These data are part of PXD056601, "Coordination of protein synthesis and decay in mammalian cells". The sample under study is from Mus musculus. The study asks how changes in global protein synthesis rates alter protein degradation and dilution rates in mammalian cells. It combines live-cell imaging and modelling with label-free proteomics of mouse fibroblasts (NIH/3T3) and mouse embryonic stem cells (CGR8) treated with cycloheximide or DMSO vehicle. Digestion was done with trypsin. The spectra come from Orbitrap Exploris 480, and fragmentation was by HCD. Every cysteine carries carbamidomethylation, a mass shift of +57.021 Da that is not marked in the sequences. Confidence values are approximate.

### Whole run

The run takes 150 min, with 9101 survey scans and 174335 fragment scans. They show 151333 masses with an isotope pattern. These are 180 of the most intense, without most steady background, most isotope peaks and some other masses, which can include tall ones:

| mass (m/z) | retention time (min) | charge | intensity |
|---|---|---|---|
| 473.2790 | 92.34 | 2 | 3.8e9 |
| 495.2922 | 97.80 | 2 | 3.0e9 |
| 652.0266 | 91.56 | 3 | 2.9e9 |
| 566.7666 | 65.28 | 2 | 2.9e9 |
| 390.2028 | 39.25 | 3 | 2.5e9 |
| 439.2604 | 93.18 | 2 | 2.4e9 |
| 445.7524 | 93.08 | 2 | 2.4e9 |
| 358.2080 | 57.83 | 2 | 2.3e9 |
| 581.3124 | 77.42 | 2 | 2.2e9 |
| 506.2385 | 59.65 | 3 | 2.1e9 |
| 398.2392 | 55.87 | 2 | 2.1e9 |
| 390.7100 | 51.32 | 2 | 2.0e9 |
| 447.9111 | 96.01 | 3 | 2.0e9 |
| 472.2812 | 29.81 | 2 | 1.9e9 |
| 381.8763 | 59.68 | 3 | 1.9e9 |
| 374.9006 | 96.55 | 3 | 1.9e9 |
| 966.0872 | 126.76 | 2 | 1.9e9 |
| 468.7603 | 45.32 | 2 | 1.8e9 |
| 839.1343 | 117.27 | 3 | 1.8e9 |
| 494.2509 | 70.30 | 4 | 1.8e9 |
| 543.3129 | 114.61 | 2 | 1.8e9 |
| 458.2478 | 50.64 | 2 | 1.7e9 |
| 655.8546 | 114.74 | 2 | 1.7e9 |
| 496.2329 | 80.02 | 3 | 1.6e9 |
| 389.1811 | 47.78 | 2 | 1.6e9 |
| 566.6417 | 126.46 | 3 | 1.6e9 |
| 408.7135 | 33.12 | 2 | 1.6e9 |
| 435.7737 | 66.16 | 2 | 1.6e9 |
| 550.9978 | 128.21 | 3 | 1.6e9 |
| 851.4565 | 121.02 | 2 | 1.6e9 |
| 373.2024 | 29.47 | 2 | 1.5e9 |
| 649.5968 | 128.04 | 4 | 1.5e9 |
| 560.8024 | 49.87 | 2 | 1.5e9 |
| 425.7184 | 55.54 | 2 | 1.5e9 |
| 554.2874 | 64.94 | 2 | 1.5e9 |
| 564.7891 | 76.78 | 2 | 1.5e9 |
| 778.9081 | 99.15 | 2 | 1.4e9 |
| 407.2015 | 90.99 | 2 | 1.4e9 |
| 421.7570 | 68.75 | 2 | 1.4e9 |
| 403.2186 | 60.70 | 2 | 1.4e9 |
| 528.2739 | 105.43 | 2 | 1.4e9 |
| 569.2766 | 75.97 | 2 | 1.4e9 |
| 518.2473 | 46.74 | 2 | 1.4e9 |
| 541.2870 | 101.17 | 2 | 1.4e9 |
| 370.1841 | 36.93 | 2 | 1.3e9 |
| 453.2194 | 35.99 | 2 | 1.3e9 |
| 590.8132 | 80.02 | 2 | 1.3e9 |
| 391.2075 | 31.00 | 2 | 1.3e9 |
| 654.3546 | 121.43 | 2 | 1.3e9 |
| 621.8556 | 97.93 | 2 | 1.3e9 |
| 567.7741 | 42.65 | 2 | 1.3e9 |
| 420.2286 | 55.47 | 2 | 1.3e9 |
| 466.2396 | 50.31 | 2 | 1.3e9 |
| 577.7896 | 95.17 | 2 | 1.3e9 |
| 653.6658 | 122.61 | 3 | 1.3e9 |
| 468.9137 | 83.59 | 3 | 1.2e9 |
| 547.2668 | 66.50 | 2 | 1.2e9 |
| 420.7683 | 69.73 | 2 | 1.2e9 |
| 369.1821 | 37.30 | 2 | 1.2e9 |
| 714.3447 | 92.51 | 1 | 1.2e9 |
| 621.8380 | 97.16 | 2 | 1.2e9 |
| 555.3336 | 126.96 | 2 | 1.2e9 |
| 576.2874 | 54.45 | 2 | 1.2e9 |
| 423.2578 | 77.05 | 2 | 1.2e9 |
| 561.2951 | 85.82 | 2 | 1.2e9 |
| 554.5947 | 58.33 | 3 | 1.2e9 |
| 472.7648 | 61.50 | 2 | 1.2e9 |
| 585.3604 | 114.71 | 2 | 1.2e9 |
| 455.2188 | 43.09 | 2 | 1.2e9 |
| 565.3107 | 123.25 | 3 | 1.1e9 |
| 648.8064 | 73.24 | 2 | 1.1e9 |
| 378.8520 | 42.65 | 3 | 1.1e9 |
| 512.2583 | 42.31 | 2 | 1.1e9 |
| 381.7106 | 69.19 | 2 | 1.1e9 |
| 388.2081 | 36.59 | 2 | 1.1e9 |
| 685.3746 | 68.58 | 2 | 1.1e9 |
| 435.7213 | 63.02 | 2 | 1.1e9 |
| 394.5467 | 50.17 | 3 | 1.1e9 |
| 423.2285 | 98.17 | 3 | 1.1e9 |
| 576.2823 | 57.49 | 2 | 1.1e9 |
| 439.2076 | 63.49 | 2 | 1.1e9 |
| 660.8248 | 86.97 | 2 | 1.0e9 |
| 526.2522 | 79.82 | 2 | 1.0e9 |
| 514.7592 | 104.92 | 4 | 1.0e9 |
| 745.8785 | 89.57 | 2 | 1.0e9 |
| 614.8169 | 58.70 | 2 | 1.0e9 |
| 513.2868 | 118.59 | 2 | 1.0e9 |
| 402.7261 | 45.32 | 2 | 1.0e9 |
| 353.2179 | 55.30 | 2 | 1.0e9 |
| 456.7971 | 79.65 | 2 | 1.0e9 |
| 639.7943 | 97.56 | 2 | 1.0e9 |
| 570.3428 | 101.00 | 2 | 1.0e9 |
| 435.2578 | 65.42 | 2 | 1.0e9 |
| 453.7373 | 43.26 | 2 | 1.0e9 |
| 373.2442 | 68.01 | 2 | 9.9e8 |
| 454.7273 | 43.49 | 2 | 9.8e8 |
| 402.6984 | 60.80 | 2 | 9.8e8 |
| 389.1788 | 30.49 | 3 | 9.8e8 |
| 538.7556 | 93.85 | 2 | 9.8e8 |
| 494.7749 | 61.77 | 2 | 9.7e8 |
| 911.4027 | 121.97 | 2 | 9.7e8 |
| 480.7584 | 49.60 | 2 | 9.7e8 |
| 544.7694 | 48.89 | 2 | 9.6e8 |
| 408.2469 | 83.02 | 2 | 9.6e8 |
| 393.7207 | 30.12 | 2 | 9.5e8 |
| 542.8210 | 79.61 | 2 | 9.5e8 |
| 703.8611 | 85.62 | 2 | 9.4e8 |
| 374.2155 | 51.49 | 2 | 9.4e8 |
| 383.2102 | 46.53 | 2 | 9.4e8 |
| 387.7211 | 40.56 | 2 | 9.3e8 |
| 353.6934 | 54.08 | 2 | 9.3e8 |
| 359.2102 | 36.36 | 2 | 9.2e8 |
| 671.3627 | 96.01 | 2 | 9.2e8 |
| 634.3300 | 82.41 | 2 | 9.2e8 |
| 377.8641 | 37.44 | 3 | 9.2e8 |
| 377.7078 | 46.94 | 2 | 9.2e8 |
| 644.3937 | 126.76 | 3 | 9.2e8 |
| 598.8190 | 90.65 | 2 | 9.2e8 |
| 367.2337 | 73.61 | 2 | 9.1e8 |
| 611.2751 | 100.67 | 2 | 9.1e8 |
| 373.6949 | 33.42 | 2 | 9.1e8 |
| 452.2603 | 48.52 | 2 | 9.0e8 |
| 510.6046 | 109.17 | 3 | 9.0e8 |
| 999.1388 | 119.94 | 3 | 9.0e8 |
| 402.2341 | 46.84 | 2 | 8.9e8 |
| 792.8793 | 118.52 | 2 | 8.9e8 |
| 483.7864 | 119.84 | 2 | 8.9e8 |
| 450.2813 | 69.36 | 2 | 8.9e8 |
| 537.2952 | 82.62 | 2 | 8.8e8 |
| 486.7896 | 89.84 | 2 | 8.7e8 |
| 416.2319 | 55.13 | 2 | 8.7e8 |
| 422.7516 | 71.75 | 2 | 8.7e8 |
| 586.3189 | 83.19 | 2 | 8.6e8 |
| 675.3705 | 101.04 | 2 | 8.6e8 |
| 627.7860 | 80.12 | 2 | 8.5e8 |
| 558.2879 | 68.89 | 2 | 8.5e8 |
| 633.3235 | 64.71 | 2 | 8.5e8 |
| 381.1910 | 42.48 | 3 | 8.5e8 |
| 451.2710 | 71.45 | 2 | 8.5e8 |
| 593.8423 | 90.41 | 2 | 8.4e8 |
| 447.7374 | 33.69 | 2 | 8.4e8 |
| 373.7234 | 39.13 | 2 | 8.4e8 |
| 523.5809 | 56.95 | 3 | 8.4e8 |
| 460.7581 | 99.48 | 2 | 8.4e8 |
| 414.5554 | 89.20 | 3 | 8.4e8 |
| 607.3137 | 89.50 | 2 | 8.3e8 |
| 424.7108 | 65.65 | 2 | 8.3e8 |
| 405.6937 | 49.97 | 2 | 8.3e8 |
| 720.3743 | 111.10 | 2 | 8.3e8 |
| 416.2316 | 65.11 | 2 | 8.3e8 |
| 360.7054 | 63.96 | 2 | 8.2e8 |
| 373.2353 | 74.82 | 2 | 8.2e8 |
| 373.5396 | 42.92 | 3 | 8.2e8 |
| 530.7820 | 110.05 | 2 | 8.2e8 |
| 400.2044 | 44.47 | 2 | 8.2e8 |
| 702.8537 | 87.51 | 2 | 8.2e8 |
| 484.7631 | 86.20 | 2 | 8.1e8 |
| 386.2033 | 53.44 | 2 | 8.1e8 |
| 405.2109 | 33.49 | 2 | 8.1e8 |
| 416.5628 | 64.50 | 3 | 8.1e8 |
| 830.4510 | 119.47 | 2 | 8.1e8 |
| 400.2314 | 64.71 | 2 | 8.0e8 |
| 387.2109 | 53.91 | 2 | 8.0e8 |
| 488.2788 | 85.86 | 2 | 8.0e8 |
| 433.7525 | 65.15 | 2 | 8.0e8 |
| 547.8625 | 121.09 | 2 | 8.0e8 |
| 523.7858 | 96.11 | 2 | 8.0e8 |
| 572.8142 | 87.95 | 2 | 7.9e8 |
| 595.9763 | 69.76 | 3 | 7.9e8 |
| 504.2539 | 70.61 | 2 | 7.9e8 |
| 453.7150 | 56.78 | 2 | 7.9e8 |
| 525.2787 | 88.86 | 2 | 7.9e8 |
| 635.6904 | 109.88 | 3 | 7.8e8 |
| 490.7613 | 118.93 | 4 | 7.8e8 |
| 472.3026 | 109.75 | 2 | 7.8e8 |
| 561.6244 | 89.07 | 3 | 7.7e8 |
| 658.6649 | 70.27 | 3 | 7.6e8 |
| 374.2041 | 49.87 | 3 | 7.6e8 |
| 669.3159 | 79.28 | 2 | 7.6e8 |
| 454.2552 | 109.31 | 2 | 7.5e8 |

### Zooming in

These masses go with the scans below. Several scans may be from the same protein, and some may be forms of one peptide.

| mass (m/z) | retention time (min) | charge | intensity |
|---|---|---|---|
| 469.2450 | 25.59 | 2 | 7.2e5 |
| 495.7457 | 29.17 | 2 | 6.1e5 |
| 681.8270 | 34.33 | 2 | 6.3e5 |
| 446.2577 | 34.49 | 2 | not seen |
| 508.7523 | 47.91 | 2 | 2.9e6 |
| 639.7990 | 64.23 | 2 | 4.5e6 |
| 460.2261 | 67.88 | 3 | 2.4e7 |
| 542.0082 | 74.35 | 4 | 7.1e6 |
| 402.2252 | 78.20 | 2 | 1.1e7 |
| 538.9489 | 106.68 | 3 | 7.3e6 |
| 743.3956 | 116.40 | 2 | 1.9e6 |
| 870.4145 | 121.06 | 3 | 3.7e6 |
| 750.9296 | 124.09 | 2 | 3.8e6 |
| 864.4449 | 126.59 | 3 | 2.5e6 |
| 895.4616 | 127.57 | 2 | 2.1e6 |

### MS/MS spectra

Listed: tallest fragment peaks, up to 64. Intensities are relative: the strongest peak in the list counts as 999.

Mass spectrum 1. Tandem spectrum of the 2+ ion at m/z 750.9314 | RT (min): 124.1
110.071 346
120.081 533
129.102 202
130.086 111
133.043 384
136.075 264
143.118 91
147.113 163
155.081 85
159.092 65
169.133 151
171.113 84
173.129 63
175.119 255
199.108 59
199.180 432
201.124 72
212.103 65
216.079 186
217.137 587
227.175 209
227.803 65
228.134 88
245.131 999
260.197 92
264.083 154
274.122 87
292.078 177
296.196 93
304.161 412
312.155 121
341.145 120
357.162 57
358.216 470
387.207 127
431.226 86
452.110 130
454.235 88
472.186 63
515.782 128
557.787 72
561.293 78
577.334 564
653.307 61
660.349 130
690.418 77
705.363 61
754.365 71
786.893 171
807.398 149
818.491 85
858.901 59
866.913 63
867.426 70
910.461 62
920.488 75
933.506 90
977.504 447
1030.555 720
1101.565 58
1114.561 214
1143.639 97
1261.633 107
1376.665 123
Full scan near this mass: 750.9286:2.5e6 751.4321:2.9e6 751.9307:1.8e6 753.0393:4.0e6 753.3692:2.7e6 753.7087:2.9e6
What each peak is: 129.102 y1-H2O; 130.086 y1-NH3; 136.075 imm. Y; 147.113 y1; 217.137 a2; 245.131 b2; 260.197 y2; 341.145 internal PDQ; 358.216 b3; 431.226 internal LPYG; 515.782 y9++; 577.334 y5; 690.418 y6; 933.506 y8; 1030.555 y9; 1143.639 y10
First choice: MLLLPDQLPYGLK
ID confidence: 0.99

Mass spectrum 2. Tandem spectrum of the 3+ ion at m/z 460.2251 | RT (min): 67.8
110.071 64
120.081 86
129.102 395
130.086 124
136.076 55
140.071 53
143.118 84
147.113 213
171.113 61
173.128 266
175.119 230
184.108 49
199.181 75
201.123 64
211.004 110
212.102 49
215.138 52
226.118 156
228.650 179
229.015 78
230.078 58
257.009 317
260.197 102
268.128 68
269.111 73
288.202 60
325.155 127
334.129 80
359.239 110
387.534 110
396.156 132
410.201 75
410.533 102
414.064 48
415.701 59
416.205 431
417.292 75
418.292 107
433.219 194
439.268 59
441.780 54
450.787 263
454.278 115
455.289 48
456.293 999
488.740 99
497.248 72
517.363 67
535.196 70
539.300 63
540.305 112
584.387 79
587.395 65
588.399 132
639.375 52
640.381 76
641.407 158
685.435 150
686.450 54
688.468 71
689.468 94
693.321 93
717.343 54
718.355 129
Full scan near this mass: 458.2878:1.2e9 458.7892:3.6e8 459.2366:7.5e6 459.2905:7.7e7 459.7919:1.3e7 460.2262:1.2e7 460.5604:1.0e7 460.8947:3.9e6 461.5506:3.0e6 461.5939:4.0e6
What each peak is: no ion series assigned
First choice: none found

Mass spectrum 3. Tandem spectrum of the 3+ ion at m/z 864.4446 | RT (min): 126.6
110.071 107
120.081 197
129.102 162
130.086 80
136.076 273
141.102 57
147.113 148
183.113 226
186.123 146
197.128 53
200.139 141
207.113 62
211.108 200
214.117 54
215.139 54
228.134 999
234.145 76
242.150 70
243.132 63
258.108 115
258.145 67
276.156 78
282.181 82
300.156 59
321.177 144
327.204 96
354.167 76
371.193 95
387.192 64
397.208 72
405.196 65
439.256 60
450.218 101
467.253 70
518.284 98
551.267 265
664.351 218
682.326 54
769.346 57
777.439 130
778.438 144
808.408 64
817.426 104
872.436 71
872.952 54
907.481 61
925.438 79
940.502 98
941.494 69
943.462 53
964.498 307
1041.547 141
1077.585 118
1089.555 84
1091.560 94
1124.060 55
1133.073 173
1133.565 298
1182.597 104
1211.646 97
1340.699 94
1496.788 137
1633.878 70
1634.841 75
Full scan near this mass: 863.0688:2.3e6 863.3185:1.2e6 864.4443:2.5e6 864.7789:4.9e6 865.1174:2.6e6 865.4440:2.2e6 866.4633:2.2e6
What each peak is: 110.071 imm. H; 129.102 y1-H2O; 130.086 y1-NH3; 136.076 imm. Y; 147.113 y1; 186.123 internal NV-CO; 197.128 internal TI-H2O; 200.139 a2; 211.108 b2-NH3; 214.117 internal NV; 215.139 internal TI; 228.134 b2; 234.145 y2; 242.150 internal IQ; 300.156 internal EGL; 321.177 y3; 327.204 b3; 397.208 b4-NH3; 450.218 y4; 551.267 y5; 664.351 y6; 682.326 b13-NH3++; 777.439 y7; 808.408 y15-H2O++; 817.426 y15++; 872.436 y16-H2O++; 872.952 y16-NH3++; 940.502 y8; 964.498 b18++; 1041.547 y9; 1089.555 y20++; 1124.060 y21-H2O++; 1133.073 y21++; 1182.597 y22++; 1211.646 y11; 1340.699 y12; 1496.788 y14
First choice: LNVSSDTIQHGVEGLTYLLTESSK
ID confidence: 0.99

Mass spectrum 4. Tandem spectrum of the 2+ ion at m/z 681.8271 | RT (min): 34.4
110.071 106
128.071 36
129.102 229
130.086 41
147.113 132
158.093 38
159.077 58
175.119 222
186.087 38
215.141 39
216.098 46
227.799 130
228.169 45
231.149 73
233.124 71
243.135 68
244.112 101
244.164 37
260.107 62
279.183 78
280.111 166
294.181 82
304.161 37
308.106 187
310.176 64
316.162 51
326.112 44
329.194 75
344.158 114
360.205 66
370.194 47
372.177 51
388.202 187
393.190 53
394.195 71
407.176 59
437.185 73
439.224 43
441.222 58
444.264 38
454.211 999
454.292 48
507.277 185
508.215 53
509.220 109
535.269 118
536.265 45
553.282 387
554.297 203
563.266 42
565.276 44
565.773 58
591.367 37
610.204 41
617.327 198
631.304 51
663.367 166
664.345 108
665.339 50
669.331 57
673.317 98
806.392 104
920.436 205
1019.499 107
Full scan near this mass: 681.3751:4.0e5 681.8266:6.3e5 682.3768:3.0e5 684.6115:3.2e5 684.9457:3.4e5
What each peak is: 110.071 imm. H; 158.093 y1-NH3; 159.077 b2; 175.119 y1; 216.098 b3; 304.161 y2; 316.162 a4; 344.158 b4; 441.222 y3; 554.297 y4; 565.276 y9-H2O++; 565.773 y9-NH3++; 631.304 y11++; 669.331 y5; 673.317 parent-NH3++; 806.392 y6; 920.436 y7; 1019.499 y8
First choice: TGGQVNHDLHER
ID confidence: 0.99

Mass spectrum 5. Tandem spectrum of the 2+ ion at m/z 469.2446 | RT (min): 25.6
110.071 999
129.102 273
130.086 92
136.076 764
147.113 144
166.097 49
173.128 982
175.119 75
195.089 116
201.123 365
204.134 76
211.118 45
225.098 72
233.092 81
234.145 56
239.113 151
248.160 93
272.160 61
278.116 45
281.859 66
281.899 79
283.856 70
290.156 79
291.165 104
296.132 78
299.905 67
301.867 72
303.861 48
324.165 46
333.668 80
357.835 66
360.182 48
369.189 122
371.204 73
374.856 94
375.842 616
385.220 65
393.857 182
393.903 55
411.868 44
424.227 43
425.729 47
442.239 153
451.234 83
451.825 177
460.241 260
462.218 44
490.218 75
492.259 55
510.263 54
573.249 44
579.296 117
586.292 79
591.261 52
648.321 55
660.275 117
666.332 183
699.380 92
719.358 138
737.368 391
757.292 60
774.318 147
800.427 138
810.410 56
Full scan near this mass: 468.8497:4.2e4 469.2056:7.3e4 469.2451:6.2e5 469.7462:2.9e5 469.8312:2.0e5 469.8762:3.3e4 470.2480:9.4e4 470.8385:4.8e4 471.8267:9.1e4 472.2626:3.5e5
What each peak is: 110.071 imm. H; 129.102 y1-H2O; 130.086 y1-NH3; 147.113 y1; 173.128 a2; 195.089 internal HG; 201.123 b2; 211.118 internal HT-CO; 225.098 internal SH; 239.113 internal HT; 248.160 y2; 272.160 b3; 290.156 y5++; 333.668 y6++; 360.182 y7-H2O++; 369.189 y7++; 385.220 y3; 424.227 y4-H2O; 425.729 y8++; 442.239 y4; 460.241 parent-H2O++; 579.296 y5; 648.321 y6-H2O; 666.332 y6; 719.358 y7-H2O; 737.368 y7
First choice: SLASHGHTK
ID confidence: 0.99

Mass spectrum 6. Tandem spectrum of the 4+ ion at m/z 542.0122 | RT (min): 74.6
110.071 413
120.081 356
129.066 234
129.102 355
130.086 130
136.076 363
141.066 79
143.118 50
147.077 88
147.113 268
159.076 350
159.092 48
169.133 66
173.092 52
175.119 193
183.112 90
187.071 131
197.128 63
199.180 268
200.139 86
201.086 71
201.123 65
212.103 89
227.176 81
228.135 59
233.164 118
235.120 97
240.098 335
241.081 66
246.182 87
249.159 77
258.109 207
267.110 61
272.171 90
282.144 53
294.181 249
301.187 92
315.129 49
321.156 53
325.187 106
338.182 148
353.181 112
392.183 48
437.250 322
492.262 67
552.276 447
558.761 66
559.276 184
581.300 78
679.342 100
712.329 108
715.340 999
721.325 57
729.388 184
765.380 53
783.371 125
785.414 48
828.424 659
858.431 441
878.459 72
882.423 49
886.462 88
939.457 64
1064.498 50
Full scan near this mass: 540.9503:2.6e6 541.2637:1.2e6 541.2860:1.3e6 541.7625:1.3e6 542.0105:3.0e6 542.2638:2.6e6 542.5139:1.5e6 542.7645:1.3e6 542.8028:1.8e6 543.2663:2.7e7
What each peak is: 110.071 imm. H; 120.081 imm. F; 129.102 y1-H2O; 130.086 y1-NH3; 147.113 y1; 159.076 a2; 187.071 b2; 294.181 y2; 315.129 b3; 338.182 internal SHL; 392.183 y3-NH3; 679.342 y12++; 765.380 y6; 878.459 y7
First choice: DAQVQEHPSASHLENIDFK
ID confidence: 0.90

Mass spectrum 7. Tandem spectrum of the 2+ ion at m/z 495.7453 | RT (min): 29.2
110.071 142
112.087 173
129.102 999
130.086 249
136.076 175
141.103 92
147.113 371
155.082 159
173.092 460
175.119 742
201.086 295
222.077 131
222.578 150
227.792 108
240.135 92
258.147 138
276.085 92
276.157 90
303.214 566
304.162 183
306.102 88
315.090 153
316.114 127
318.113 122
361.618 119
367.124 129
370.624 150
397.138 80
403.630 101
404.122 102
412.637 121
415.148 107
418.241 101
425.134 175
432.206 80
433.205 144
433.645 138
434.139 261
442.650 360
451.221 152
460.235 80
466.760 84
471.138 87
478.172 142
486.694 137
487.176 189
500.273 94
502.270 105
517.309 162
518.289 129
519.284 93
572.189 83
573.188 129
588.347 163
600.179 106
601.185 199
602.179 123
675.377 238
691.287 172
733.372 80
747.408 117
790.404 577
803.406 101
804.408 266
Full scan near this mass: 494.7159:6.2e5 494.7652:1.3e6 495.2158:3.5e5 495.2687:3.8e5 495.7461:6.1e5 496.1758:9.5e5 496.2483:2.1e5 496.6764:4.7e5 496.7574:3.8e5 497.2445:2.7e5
What each peak is: 112.087 imm. R-NH3; 173.092 a2; 175.119 y1; 201.086 b2; 240.135 internal SAV-H2O; 258.147 internal SAV; 303.214 y2; 316.114 b3; 418.241 y3; 451.221 y8-H2O++; 517.309 y4; 588.347 y5; 675.377 y6; 790.404 y7
First choice: AEDSAVDKR
ID confidence: 0.99

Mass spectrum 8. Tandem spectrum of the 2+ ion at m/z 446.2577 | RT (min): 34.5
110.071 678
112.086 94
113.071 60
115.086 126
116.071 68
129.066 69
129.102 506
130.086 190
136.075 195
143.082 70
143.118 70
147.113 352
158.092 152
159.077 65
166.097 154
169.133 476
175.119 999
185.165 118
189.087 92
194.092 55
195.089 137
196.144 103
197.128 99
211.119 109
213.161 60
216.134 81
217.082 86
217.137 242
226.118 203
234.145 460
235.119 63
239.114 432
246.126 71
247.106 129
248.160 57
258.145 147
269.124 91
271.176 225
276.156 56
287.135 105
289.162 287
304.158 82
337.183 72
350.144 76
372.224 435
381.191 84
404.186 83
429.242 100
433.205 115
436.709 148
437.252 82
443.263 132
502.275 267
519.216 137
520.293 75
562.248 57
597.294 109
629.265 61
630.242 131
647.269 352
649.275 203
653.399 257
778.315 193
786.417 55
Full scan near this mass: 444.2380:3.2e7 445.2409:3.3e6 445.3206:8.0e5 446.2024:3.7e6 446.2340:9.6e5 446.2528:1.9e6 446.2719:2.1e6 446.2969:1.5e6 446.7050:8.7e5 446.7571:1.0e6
What each peak is: 110.071 imm. H; 129.102 y1-H2O; 130.086 y1-NH3; 147.113 y1; 211.119 a2; 239.114 b2; 258.145 y2-NH3; 372.224 y3; 437.252 parent-H2O++; 443.263 y4; 502.275 b5-H2O; 520.293 b5; 653.399 y6
First choice: HTPIAPQK
ID confidence: 0.99

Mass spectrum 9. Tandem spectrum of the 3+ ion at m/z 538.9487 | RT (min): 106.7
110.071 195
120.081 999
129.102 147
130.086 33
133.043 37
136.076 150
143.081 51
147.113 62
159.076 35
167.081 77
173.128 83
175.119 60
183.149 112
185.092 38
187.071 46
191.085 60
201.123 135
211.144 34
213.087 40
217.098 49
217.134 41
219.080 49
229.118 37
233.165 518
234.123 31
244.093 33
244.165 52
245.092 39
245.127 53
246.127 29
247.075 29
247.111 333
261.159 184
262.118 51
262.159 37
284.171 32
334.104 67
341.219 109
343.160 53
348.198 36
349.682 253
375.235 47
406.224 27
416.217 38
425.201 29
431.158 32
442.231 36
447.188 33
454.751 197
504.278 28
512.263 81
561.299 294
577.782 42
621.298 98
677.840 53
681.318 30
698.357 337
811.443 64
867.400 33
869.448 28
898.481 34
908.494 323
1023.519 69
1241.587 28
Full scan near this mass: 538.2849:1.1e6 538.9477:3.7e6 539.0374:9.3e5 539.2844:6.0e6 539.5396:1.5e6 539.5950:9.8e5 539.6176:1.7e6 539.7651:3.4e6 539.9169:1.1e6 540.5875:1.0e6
What each peak is: 110.071 imm. H; 120.081 imm. F; 159.076 internal GE-CO; 173.128 internal LS-CO; 175.119 y1; 183.149 internal PI-CO; 185.092 internal DP-CO; 187.071 internal GE; 191.085 internal SM-CO; 201.123 internal LS; 211.144 internal PI; 213.087 internal DP; 219.080 internal SM; 233.165 a2; 245.127 y2-NH3; 247.075 internal MD; 261.159 b2; 334.104 internal SMD; 349.682 y6++; 375.235 y3; 406.224 y7++; 431.158 internal SMDP; 447.188 internal LSMD; 454.751 y8++; 504.278 y4; 512.263 y9++; 561.299 y5; 577.782 y10++; 621.298 y11++; 677.840 y12++; 698.357 y6; 811.443 y7; 908.494 y8; 1023.519 y9; 1241.587 y11
First choice: LFLSMDPIHGEISR
ID confidence: 0.99

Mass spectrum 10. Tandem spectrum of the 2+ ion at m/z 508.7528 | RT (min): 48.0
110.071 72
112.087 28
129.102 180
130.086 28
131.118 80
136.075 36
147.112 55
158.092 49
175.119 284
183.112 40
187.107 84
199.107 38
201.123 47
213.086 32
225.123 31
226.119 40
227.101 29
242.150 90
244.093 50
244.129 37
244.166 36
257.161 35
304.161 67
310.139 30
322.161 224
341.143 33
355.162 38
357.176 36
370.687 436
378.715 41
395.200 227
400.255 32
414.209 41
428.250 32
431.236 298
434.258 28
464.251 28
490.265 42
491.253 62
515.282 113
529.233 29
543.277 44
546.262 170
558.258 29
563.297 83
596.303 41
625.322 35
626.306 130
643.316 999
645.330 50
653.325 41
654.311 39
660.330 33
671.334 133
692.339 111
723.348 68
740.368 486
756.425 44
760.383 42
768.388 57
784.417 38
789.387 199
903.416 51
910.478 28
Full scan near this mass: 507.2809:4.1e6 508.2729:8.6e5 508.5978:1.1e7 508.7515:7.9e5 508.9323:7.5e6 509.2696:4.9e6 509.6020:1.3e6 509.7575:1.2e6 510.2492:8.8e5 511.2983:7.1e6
What each peak is: 112.087 imm. R-NH3; 158.092 y1-NH3; 175.119 y1; 304.161 y2; 357.176 b3; 660.330 y5; 903.416 y7
First choice: INEQIDER
ID confidence: 0.99

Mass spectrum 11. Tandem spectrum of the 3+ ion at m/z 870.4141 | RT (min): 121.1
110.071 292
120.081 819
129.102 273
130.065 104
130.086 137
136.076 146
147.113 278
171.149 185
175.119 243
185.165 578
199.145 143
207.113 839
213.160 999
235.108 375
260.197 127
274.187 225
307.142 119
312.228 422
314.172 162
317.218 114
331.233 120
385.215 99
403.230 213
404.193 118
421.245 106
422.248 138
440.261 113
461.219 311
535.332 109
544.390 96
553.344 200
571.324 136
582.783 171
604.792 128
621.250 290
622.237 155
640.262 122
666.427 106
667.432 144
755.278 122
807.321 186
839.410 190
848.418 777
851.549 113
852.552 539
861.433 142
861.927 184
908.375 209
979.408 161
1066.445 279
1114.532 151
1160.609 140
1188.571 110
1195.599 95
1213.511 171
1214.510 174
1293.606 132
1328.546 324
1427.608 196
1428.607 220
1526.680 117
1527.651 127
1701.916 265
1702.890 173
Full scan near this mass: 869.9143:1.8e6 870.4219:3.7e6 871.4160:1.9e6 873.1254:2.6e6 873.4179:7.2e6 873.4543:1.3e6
What each peak is: 110.071 imm. H; 120.081 imm. F; 129.102 y1-H2O; 130.086 y1-NH3; 147.113 y1; 207.113 a2; 235.108 b2; 260.197 y2; 331.233 y3; 1066.445 b9-H2O; 1114.532 y18++; 1160.609 y9
First choice: SFFTDDDKQDHLTWEWNLAIK
ID confidence: 0.90
Likely also present: LVVVDFSATWCGPCK, 2+, precursor 869.92. Ions: 213.160 b2; 307.142 y2; 312.228 b3; 404.193 y3; 461.219 y4; 621.250 y5; 908.375 y7; 979.408 y8; 1213.511 y10; 1328.546 y11; 1427.608 y12; 1526.680 y13

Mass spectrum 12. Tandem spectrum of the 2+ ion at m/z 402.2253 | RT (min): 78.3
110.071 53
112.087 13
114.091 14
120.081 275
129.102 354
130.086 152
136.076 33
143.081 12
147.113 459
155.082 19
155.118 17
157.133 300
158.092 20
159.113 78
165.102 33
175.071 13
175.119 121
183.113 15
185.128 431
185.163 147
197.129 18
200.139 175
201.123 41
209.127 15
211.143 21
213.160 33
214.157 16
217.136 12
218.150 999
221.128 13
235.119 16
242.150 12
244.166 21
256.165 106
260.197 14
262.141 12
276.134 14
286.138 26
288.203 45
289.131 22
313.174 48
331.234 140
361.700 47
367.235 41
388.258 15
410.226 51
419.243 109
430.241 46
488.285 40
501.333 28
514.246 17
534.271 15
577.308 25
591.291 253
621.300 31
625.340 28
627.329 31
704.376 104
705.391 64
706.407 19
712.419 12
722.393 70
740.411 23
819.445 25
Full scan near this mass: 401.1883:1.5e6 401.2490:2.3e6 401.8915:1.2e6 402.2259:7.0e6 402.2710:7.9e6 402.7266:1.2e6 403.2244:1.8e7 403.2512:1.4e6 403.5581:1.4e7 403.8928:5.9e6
What each peak is: 112.087 imm. R-NH3; 158.092 y1-NH3; 175.119 y1; 185.163 a2; 213.160 b2; 289.131 y2-NH3; 419.243 y3; 534.271 y4; 591.291 y5; 704.376 y6
First choice: VLGDLMR
ID confidence: 0.98
Likely also present: FQIPPHAELR, 3+, precursor 403.22. Ions: 276.134 b2; 288.203 y2; 488.285 y4; 625.340 y5; 722.393 y6; 819.445 y7

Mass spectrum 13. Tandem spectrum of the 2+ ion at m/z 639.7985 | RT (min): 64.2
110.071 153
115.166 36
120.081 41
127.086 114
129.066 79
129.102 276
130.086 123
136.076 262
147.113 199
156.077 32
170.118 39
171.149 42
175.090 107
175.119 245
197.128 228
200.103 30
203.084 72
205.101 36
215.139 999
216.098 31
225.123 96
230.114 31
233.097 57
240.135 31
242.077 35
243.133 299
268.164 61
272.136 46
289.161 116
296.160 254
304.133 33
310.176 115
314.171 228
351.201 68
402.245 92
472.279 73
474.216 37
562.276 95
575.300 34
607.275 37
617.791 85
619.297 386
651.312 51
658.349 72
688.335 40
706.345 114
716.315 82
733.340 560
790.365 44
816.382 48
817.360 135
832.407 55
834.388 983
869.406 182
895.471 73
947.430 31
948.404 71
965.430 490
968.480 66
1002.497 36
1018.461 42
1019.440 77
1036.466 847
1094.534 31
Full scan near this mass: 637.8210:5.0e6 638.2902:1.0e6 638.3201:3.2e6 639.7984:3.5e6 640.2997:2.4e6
What each peak is: 175.090 internal AM-CO; 175.119 y1; 203.084 internal AM; 205.101 internal MT-CO; 215.139 a2; 216.098 internal TN; 225.123 b2-H2O; 233.097 internal MT; 243.133 b2; 272.136 y2-NH3; 289.161 y2; 296.160 b3-H2O; 304.133 internal AMT; 314.171 b3; 402.245 y3; 474.216 y8-H2O++; 562.276 y4; 619.297 y5; 716.315 y6-NH3; 733.340 y6; 816.382 y7-H2O; 817.360 y7-NH3; 834.388 y7; 948.404 y8-NH3; 965.430 y8; 1018.461 y9-H2O; 1019.440 y9-NH3; 1036.466 y9
First choice: EIAMTNGCINR
ID confidence: 0.99

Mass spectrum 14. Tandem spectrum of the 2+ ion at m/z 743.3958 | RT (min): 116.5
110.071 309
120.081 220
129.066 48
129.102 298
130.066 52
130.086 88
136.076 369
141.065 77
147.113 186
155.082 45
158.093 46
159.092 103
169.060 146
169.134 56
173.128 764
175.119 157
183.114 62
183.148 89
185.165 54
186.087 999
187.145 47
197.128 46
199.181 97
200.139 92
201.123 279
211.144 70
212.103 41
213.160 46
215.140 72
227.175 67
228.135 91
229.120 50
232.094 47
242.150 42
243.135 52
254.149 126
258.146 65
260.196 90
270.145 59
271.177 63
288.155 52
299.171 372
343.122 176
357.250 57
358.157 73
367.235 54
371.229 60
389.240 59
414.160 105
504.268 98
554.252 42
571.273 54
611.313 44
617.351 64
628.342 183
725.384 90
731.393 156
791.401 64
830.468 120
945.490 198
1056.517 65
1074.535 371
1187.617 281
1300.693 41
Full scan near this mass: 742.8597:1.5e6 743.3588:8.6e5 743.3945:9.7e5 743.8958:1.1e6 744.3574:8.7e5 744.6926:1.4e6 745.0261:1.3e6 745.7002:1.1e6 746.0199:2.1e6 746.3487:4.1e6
What each peak is: 129.102 y1-H2O; 130.086 y1-NH3; 147.113 y1; 158.093 a2; 169.060 b2-NH3; 186.087 b2; 199.181 internal IL-CO; 200.139 internal NI-CO; 201.123 internal LD-CO; 215.140 internal LE-CO; 227.175 internal IL; 228.135 internal NI; 229.120 internal LD; 243.135 internal LE; 260.196 y2; 271.177 a3; 299.171 b3; 371.229 y3-H2O; 389.240 y3; 504.268 y4; 617.351 y5; 731.393 y6; 830.468 y7; 945.490 y8; 1056.517 y9-H2O; 1074.535 y9; 1187.617 y10; 1300.693 y11
First choice: ANILEDVNLDELK
ID confidence: 0.99

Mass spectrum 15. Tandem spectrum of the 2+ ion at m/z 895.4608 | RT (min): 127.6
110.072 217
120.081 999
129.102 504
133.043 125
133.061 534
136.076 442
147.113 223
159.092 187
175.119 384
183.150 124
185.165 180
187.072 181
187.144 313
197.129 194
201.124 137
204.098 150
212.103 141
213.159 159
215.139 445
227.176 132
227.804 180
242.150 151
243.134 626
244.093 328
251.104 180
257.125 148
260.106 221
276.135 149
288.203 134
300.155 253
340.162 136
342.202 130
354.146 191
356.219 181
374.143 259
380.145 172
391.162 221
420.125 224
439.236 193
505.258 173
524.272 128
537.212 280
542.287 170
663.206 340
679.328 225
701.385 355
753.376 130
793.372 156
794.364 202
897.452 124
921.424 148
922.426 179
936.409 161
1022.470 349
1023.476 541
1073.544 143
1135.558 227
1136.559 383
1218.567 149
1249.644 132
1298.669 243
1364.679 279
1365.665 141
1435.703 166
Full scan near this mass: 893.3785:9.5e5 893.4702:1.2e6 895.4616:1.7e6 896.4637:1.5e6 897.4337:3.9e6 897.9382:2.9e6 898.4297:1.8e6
What each peak is: 120.081 imm. F; 175.119 y1; 215.139 a2; 243.134 b2; 300.155 internal LAD; 340.162 internal QNP; 342.202 internal DLL; 356.219 b3; 524.272 b5-H2O; 542.287 b5; 679.328 y5; 793.372 y6; 921.424 y7; 1022.470 y8; 1135.558 y9
First choice: LELADLLTQNPEMFR
ID confidence: 0.99

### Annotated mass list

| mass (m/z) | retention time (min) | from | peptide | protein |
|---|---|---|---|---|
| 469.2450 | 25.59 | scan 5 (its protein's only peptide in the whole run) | SLASHGHTK | Gab2 (rests on one peptide) |
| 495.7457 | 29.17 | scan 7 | AEDSAVDKR | Mdn1 |
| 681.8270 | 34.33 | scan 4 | TGGQVNHDLHER | Mdn1 |
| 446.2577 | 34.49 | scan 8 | HTPIAPQK | Mdn1 |
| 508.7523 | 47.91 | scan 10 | INEQIDER | Mdn1 |
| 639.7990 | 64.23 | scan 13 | EIAMTNGCINR | Eri1 |
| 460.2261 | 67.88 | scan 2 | unlabelled | - |
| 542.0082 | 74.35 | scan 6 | DAQVQEHPSASHLENIDFK | Mdn1 |
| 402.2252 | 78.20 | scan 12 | VLGDLMR | Nup85 |
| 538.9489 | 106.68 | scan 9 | LFLSMDPIHGEISR | Mdn1 |
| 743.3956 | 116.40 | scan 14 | ANILEDVNLDELK | Mdn1 |
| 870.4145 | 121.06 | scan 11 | SFFTDDDKQDHLTWEWNLAIK | Arhgdib |
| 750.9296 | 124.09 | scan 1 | MLLLPDQLPYGLK | Ube2l6 |
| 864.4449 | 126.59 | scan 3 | LNVSSDTIQHGVEGLTYLLTESSK | Commd2 |
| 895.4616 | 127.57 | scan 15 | LELADLLTQNPEMFR | Ube2l6 |

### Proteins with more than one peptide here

- Scans 1 and 15: 2 peptides of Ubiquitin/ISG15-conjugating enzyme E2 L6 (Ube2l6, Q9QZU9). These scans cover residues 37-49 and 123-137 of its 153 residues.
- Scans 4, 6, 7, 8, 9, 10 and 14: 7 peptides of Midasin (Mdn1, A2ANY6). These scans cover residues 82-93, 2283-2296, 2866-2878, 2972-2979, 4313-4331, 4520-4528 and 4839-4846 of its 5589 residues.